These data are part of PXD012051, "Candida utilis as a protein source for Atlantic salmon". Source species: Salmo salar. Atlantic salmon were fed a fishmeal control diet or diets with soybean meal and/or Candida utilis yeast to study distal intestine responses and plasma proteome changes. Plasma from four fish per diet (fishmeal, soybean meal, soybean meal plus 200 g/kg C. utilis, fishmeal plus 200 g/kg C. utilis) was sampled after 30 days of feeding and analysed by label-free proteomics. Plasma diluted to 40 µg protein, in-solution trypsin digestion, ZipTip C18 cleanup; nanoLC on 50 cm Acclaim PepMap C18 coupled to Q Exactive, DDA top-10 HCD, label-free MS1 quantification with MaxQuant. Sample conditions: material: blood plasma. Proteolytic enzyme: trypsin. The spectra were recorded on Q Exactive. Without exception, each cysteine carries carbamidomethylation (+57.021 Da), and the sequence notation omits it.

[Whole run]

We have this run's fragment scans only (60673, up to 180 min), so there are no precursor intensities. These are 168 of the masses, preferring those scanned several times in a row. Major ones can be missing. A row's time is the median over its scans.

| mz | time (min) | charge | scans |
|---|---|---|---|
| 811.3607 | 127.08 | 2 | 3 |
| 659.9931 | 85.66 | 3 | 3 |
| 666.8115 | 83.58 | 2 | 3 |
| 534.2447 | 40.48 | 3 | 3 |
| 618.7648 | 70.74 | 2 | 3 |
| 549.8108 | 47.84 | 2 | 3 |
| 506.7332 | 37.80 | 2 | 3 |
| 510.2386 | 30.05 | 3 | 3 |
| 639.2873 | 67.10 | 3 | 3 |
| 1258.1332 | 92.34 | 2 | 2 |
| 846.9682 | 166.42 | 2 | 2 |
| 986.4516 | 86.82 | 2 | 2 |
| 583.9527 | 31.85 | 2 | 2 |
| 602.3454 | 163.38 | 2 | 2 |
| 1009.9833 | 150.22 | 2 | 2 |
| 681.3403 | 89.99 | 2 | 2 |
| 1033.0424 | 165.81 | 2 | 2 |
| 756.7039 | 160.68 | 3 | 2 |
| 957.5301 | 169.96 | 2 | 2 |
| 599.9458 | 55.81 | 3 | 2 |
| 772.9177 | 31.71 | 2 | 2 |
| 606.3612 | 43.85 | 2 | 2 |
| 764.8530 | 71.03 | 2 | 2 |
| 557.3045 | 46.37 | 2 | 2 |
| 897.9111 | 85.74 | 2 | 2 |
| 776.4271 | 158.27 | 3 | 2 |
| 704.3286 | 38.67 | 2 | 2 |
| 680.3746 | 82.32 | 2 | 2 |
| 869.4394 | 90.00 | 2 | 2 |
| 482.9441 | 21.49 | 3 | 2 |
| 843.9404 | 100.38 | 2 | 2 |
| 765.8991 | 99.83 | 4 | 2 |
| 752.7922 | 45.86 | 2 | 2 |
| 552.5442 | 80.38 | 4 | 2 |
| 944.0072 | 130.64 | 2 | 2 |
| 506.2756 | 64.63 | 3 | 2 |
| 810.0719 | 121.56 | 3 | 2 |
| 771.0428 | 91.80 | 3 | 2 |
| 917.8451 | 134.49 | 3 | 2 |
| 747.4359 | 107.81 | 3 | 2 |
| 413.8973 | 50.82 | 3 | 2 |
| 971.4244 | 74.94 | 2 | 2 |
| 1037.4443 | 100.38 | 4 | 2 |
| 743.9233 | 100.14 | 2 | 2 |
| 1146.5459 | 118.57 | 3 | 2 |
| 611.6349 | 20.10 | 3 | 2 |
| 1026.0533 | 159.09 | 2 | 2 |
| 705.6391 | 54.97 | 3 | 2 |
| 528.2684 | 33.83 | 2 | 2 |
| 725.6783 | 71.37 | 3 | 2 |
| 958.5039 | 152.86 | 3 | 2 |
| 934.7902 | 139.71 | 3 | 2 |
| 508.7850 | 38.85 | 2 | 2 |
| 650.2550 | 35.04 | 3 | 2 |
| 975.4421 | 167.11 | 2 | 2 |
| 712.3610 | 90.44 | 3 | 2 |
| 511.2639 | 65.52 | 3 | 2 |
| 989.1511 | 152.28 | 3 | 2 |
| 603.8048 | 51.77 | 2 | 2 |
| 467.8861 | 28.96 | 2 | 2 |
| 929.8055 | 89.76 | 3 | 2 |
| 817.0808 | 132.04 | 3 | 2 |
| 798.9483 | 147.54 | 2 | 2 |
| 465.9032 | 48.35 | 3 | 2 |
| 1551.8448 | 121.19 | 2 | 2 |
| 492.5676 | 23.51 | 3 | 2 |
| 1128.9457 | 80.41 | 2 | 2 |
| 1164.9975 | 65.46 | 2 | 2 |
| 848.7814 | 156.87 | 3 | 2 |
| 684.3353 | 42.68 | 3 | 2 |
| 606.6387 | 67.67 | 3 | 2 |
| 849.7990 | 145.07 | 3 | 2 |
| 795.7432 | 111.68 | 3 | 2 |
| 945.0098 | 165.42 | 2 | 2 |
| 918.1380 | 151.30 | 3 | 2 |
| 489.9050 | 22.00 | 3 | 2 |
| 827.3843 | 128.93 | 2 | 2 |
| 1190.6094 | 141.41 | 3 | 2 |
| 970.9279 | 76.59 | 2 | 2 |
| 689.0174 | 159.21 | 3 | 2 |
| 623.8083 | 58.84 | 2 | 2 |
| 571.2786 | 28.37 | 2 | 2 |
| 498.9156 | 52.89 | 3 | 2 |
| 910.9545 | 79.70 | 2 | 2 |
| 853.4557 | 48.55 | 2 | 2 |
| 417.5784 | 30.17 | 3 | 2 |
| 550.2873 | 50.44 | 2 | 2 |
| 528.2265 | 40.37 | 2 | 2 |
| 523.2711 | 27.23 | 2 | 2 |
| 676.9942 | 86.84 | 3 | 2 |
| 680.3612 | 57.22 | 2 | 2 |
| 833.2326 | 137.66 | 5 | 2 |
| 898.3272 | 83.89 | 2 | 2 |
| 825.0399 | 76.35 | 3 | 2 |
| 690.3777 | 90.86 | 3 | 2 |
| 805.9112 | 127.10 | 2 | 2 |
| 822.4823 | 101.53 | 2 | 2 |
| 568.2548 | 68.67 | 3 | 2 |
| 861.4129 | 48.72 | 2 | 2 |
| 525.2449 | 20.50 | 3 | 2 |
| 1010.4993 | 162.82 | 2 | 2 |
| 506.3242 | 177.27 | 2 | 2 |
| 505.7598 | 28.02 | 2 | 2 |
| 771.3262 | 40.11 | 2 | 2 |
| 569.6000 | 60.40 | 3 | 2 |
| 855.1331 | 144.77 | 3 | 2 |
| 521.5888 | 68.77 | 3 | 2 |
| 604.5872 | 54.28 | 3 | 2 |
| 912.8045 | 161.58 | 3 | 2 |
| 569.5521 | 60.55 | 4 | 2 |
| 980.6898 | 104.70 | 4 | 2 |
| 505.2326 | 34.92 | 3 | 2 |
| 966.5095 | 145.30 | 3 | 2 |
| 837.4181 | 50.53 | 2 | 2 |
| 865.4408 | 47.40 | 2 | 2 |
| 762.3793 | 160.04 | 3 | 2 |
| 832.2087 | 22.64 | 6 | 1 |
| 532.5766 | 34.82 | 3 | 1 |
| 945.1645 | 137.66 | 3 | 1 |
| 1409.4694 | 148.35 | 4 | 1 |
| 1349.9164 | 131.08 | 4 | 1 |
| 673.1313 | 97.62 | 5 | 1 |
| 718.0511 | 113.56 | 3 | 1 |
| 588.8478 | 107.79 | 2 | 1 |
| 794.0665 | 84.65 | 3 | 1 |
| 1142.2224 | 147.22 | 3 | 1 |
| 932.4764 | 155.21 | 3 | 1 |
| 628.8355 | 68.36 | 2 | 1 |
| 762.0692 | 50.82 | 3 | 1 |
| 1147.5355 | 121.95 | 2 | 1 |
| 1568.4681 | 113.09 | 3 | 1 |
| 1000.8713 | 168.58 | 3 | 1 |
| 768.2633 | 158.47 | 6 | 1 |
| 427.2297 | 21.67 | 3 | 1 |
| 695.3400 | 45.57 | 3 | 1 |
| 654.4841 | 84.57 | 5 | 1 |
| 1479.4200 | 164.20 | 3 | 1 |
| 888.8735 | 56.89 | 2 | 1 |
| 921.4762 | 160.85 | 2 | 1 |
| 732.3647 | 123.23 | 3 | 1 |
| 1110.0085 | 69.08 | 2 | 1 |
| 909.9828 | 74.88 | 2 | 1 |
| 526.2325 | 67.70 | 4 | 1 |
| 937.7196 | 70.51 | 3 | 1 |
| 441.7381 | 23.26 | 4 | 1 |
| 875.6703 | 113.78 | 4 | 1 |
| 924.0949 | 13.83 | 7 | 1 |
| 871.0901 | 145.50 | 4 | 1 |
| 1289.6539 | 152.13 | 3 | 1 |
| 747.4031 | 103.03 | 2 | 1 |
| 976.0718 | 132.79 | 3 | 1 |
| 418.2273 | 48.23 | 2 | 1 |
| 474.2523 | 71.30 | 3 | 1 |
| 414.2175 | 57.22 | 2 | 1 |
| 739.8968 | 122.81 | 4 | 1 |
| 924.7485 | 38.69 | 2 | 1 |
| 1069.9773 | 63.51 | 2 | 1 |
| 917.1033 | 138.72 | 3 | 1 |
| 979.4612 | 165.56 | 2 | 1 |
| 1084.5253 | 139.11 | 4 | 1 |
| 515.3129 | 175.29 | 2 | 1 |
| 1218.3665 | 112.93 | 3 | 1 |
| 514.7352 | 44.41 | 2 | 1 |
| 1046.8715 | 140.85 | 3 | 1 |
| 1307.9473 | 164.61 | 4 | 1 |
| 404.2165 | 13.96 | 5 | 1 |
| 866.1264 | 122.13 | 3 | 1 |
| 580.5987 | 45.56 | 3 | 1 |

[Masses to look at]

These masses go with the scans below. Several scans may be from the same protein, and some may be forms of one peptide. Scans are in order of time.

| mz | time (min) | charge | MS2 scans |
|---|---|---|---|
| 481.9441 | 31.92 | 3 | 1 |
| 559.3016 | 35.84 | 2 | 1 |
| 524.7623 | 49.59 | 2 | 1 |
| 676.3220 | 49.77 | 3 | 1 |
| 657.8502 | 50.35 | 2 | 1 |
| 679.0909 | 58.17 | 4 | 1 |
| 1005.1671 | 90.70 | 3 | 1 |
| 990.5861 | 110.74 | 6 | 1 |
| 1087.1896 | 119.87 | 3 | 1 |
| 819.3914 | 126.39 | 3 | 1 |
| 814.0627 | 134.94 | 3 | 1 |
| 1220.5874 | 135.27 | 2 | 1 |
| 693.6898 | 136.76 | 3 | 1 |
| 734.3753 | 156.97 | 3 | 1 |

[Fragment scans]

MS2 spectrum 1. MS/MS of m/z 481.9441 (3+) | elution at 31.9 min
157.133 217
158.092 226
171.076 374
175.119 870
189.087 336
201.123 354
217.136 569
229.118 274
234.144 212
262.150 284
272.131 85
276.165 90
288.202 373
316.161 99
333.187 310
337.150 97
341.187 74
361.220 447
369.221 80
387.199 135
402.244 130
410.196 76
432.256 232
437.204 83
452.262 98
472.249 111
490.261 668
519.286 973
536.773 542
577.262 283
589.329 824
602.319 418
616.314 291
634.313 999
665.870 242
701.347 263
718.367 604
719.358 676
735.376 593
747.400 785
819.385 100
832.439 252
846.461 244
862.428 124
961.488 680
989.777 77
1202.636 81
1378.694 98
Matches:
1. LKIQDKEVEVSR: firm, 99%
Peaks accounted for:
175.119	y1 +R
262.150	y2 +S
361.220	y3 +V
490.261	y4 +E
589.329	y5 +V
718.367	y6 +E
846.461	y7 +K
961.488	y8 +D
1202.636	y10 +IQ
665.870	y11(2+) +K
158.092	y1-17
472.249	y4-18
701.347	y6-17

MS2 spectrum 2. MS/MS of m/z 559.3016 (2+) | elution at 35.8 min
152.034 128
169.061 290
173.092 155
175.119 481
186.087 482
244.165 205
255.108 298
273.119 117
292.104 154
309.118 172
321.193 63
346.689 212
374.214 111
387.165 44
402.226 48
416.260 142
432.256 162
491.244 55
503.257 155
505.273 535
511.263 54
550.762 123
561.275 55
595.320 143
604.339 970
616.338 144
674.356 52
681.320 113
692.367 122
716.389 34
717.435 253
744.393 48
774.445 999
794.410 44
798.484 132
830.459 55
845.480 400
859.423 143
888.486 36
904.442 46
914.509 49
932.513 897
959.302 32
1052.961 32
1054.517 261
Matches:
1. GQSAGIVSSVGR: firm, 99%
Peaks accounted for:
175.119	y1 +R
505.273	y5
604.339	y6 +V
774.445	y8 +GI
845.480	y9 +A
932.513	y10 +S
186.087	b2 +GQ
273.119	b3 +S
914.509	y10-18
169.061	b2-17
255.108	b3-18
595.320	b7-18

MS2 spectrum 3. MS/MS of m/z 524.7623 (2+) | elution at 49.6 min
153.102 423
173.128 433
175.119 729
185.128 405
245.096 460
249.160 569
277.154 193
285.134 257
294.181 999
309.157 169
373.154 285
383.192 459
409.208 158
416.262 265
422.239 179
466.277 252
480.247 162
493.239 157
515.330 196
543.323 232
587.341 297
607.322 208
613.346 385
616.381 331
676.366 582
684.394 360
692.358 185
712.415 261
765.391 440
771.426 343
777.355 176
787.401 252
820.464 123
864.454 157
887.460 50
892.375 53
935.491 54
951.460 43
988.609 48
Matches:
1. PM(+15.99)QPVADFK: firm, 99%
Peaks accounted for:
294.181	y2 +FK
409.208	y3 +D
480.247	y4 +A
676.366	y6 +PV
951.460	y8 +M(+15.99)Q
245.096	b2 +PM(+15.99)
373.154	b3 +Q
277.154	y2-17
787.401	y7-17
887.460	y8-64
309.157	b3-64
383.192	int PVAD

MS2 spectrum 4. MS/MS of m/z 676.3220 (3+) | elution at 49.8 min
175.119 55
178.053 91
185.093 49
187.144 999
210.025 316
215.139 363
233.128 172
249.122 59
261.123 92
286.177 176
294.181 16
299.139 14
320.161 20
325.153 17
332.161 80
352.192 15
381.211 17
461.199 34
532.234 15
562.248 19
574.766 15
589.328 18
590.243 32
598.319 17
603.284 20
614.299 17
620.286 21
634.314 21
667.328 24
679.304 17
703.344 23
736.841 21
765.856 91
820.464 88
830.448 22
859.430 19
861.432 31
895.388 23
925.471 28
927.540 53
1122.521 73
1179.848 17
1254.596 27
Matches: no confident match

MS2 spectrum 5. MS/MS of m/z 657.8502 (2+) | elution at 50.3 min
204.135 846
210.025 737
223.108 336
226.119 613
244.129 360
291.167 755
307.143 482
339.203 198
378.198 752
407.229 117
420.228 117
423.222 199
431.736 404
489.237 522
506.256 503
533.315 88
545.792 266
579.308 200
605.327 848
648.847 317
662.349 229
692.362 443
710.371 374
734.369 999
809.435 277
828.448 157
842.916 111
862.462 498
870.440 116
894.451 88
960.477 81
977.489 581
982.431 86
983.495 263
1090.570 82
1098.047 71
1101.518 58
Matches:
1. (-17.03)-QLLDKEVQSSGK: firm, 99%
Peaks accounted for:
204.135	y2 +GK
291.167	y3 +S
378.198	y4 +S
506.256	y5 +Q
605.327	y6 +V
734.369	y7 +E
862.462	y8 +K
431.736	y8(2+)
977.489	y9 +D
1090.570	y10 +L
545.792	y10(2+)
710.371	b6
809.435	b7 +V
489.237	y5-17
423.222	y8-17(2+)
960.477	y9-17
692.362	b6-18
648.847	p-18(2+)
244.129	int DK

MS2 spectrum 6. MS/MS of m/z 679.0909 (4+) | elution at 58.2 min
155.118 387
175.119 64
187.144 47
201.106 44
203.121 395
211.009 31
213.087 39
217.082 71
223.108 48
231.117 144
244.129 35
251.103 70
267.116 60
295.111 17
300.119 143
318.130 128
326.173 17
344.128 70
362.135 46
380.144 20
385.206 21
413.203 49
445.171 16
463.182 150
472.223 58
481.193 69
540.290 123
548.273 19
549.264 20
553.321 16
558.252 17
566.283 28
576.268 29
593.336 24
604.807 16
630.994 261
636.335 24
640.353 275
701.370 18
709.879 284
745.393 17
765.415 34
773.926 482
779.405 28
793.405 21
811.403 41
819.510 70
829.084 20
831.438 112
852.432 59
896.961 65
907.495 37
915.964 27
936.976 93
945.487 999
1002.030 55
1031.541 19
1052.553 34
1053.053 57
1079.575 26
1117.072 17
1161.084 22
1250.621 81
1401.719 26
Matches:
1. VMYSETIPMDKPIEARPDSHIQR: firm, 99%
Peaks accounted for:
175.119	y1 +R
553.321	y4 +HIQ
640.353	y5 +S
852.432	y7 +PD
1079.575	y9 +AR
540.290	y9(2+)
604.807	y10(2+) +E
709.879	y12(2+) +PI
773.926	y13(2+) +K
831.438	y14(2+) +D
896.961	y15(2+) +M
945.487	y16(2+) +P
1002.030	y17(2+) +I
1052.553	y18(2+) +T
1117.072	y19(2+) +E
231.117	b2 +VM
1401.719	y12-17
701.370	y12-17(2+)
765.415	y13-17(2+)
936.976	y16-17(2+)
203.121	a2
213.087	int PD
217.082	int SE
223.108	int YS-28
244.129	int DK
251.103	int YS
267.116	int MY-28
295.111	int MY
300.119	int PDS
318.130	int SET
344.128	int PMD
362.135	int YSE-18
380.144	int YSE
472.223	int PMDK
481.193	int YSET
1053.053	y18(2+) iso1

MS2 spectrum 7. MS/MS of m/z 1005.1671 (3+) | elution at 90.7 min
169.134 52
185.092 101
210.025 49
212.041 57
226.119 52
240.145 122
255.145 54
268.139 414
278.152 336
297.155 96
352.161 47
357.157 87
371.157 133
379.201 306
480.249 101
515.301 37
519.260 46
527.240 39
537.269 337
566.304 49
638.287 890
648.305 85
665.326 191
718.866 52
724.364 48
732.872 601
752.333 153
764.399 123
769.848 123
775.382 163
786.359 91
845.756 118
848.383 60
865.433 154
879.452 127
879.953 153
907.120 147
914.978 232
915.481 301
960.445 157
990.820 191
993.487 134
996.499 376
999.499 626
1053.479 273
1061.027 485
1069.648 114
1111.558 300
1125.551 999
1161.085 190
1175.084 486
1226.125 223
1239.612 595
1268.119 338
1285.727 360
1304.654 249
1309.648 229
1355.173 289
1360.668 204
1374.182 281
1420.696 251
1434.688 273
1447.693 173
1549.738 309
Matches:
1. (-17.03)-QRPTGDNIMGIAARPPVAYEEVQGTTMK: firm, 99%
Peaks accounted for:
278.152	y2 +MK
379.201	y3 +T
480.249	y4 +T
537.269	y5 +G
665.326	y6 +Q
764.399	y7 +V
1549.738	y14
775.382	y14(2+)
268.139	b2 +(-17.03)-QR
638.287	b6
752.333	b7 +N
1053.479	b10 +IMG
527.240	b10(2+)
732.872	b14(2+)
879.452	b17(2+) +PPV
914.978	b18(2+) +A
996.499	b19(2+) +Y
1061.027	b20(2+) +E
1125.551	b21(2+) +E
1175.084	b22(2+) +V
519.260	y5-18
648.305	y6-17
1434.688	y13-18
879.953	y16-18(2+)
848.383	b8-17
1447.693	b14-17
724.364	b14-17(2+)
1309.648	b25-17(2+)
240.145	a2
999.499	p-17(3+)
371.157	int PTGD
915.481	b18(2+) iso1

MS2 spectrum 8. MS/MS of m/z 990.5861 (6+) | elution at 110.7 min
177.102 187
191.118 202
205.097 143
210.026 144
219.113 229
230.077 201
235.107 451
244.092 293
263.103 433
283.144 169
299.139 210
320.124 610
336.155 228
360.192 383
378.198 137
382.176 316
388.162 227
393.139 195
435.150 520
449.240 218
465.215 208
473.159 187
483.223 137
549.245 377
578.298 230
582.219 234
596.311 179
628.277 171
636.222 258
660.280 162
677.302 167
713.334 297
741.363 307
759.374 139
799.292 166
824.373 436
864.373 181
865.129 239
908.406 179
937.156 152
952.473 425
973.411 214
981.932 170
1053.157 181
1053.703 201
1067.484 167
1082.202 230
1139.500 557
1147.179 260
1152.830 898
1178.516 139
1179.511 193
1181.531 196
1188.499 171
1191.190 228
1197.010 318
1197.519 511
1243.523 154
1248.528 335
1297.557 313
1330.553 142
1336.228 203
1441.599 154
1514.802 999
Matches: no peptide assigned

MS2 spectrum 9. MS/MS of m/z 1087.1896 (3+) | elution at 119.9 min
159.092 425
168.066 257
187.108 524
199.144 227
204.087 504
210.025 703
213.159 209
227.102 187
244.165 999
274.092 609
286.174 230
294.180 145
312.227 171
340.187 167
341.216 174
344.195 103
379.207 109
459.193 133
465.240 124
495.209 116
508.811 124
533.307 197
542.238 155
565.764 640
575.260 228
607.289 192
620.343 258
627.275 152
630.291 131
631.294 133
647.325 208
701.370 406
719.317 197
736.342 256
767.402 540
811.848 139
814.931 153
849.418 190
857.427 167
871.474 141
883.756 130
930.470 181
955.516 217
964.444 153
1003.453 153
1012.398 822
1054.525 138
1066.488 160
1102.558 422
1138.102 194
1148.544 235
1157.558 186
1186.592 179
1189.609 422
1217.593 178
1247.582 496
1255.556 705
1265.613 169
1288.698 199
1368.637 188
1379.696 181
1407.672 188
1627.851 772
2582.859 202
Matches:
1. NNQHIELDTTVITFNNGEDATYFSWSLK isolated at M+2: fair, 75%
2. NNQHIELDTTVITFNN(+0.98)GEDATYFSWSLK isolated at M+1: speculative, 10%
3. another sequence or form: speculative, 15%
Deamidation and a 13C precursor both add about 1 Da.
Fragments explained for the first candidate:
533.307	y4
620.343	y5 +S
767.402	y6 +F
930.470	y7 +Y
1102.558	y9 +AT
1217.593	y10 +D
607.289	b5
736.342	b6 +E
849.418	b7 +L
964.444	b8 +D
1265.613	b11 +TTV
719.317	b6-17
1148.544	b10-18
575.260	b10-17(2+)
1247.582	b11-18
379.207	int QHI
159.092	Imm-W

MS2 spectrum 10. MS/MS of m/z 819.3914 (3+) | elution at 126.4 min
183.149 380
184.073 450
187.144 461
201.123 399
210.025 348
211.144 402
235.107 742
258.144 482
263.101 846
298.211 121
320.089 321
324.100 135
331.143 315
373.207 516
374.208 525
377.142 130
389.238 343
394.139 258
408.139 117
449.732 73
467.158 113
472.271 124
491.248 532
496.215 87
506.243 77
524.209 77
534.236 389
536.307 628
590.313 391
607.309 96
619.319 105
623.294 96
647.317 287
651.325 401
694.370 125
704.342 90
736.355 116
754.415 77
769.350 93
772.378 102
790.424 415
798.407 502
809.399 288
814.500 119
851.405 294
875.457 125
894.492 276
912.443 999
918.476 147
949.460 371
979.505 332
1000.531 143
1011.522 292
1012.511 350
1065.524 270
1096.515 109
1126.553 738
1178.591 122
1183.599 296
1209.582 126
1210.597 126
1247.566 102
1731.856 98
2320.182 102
Matches:
1. KFPLYCLGFGM(+15.99)DVNFDFLEK: firm, 99%
Peaks accounted for:
389.238	y3 +LEK
536.307	y4 +F
651.325	y5 +D
798.407	y6 +F
912.443	y7 +N
1011.522	y8 +V
809.399	b6
979.505	b8 +LG
1126.553	b9 +F
1183.599	b10 +G
258.144	y2-18
1209.582	y10-64
320.089	int GM(+15.99)D
331.143	int CLG
374.208	int PLY
377.142	int NFD
467.158	int FGM(+15.99)D
524.209	int NFDF
534.236	int PLYC
647.317	int PLYCL
704.342	int PLYCLG

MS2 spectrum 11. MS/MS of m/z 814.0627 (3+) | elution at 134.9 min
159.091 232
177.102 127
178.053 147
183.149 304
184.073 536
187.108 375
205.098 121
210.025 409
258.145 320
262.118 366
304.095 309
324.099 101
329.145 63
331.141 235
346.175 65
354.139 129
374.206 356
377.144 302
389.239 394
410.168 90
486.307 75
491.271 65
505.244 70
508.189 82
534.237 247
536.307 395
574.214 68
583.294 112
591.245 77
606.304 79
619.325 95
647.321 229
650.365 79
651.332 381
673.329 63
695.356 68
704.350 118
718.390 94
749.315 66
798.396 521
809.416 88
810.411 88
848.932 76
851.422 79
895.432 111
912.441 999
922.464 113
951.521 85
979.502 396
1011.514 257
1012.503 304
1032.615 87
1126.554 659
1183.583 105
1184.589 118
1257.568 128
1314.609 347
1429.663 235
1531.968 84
Relative to scan 10, the neutral mass is about 15.99 Da lighter. Recurring here: that scan's b9, b10, y3, y4, y5, y6, y7 and y8.
Matches:
1. KFPLYCLGFGMDVNFDFLEK: firm, 99%
Peaks accounted for:
389.239	y3 +LEK
536.307	y4 +F
651.332	y5 +D
798.396	y6 +F
912.441	y7 +N
1011.514	y8 +V
1257.568	y10 +MD
1314.609	y11 +G
486.307	b4
809.416	b6 +YC
979.502	b8 +LG
1126.554	b9 +F
1183.583	b10 +G
1429.663	b12 +MD
895.432	b15(2+) +VNF
258.145	y2-18
583.294	b10-18(2+)
177.102	int GF-28
205.098	int GF
262.118	int NF
304.095	int GMD
324.099	int YC
329.145	int DVN
331.141	int CLG
374.206	int PLY
377.144	int NFD
410.168	int FDF
534.237	int PLYC
647.321	int PLYCL
1184.589	b10 iso1

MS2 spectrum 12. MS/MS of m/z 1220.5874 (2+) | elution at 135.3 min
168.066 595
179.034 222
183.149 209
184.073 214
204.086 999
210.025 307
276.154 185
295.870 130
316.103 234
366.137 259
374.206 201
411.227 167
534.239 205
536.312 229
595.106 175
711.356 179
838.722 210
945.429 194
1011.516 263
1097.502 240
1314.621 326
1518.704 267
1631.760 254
Matches:
1. KFPLYCLGFGMDVNFDFLEK: good, 90%
Peaks accounted for:
276.154	y2 +EK
536.312	y4 +FL
1011.516	y8
1518.704	y13
1631.760	y14 +L
1314.621	b11
374.206	int PLY
534.239	int PLYC

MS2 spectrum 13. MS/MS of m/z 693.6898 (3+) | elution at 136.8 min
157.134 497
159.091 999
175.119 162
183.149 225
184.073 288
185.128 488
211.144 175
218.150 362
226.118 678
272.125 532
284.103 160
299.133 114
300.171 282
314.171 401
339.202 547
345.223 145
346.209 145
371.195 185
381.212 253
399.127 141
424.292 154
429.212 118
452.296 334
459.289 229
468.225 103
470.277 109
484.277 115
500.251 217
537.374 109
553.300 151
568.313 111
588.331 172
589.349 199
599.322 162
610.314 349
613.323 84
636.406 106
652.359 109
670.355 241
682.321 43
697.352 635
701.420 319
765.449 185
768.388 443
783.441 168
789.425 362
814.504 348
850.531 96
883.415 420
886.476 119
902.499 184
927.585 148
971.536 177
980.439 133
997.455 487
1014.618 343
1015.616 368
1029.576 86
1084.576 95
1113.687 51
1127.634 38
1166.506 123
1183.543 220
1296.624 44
Matches: unassigned
Some peaks fit a peptide that may have been co-isolated: GDVVSILLELQAK, charge 2, m/z 692.91; its peaks: y2 218.150, b3 272.125, y3 346.209, b4 371.195, y4 459.289, y5 588.331, y6 701.420, y7 814.504, y8 927.585, y9 1014.618, y10 1113.687

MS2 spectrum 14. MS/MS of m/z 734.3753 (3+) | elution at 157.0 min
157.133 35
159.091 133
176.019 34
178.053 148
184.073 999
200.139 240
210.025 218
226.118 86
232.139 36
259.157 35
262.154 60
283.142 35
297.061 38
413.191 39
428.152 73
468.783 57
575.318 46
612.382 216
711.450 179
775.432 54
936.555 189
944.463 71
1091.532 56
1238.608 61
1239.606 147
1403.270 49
Matches:
1. YDWLDVWDGLPQVGPLIGR isolated at M+2: tentative, 60%
2. another sequence or form: tentative, 40%
Peaks accounted for:
232.139	y2 +GR
612.382	y6
711.450	y7 +V
936.555	y9 +PQ
468.783	y9(2+)
159.091	Imm-W

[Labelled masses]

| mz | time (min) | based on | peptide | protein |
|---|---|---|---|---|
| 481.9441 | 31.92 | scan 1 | LKIQDKEVEVSR | Inter-alpha-trypsin inhibitor heavy chain H3 isoform X1 (A0A1S3P657) |
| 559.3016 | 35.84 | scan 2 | GQSAGIVSSVGR | Inter-alpha-trypsin inhibitor heavy chain H3 isoform X1 (A0A1S3P657) |
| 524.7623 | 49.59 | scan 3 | PM(+15.99)QPVADFK | Inter-alpha-trypsin inhibitor heavy chain H3 isoform X1 (A0A1S3P657) |
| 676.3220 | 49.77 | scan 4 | unlabelled | - |
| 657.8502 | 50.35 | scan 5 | (-17.03)-QLLDKEVQSSGK | Inter-alpha-trypsin inhibitor heavy chain H3 isoform X1 (A0A1S3P657) |
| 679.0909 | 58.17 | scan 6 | VMYSETIPMDKPIEARPDSHIQR | Inter-alpha-trypsin inhibitor heavy chain H3 isoform X1 (A0A1S3P657) |
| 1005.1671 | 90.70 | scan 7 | (-17.03)-QRPTGDNIMGIAARPPVAYEEVQGTTMK | Inter-alpha-trypsin inhibitor heavy chain H3 isoform X1 (A0A1S3P657) |
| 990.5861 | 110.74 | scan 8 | unlabelled | - |
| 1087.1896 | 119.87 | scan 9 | NNQHIELDTTVITFNNGEDATYFSWSLK isolated at M+2 (uncertain) | Inter-alpha-trypsin inhibitor heavy chain H3 isoform X1 (A0A1S3P657) |
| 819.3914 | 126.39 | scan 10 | KFPLYCLGFGM(+15.99)DVNFDFLEK | Inter-alpha-trypsin inhibitor heavy chain H3 isoform X1 (A0A1S3P657) |
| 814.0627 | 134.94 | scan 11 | KFPLYCLGFGMDVNFDFLEK | Inter-alpha-trypsin inhibitor heavy chain H3 isoform X1 (A0A1S3P657) |
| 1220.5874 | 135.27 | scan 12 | KFPLYCLGFGMDVNFDFLEK | Inter-alpha-trypsin inhibitor heavy chain H3 isoform X1 (A0A1S3P657) |
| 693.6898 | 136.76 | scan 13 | unlabelled | - |
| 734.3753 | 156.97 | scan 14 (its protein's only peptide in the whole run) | YDWLDVWDGLPQVGPLIGR isolated at M+2 (uncertain) | Neuropilin (A0A1S3MUC5), if the peptide is right (rests on one peptide) |

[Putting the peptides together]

- Scans 1, 2, 3, 5, 6, 7, 9, 10, 11 and 12: 8 peptides of Inter-alpha-trypsin inhibitor heavy chain H3 isoform X1 (LOC106583443, A0A1S3P657). These scans cover residues 109-120, 162-170, 401-420, 508-530, 539-550, 781-808 and 853-892 of its 929 residues.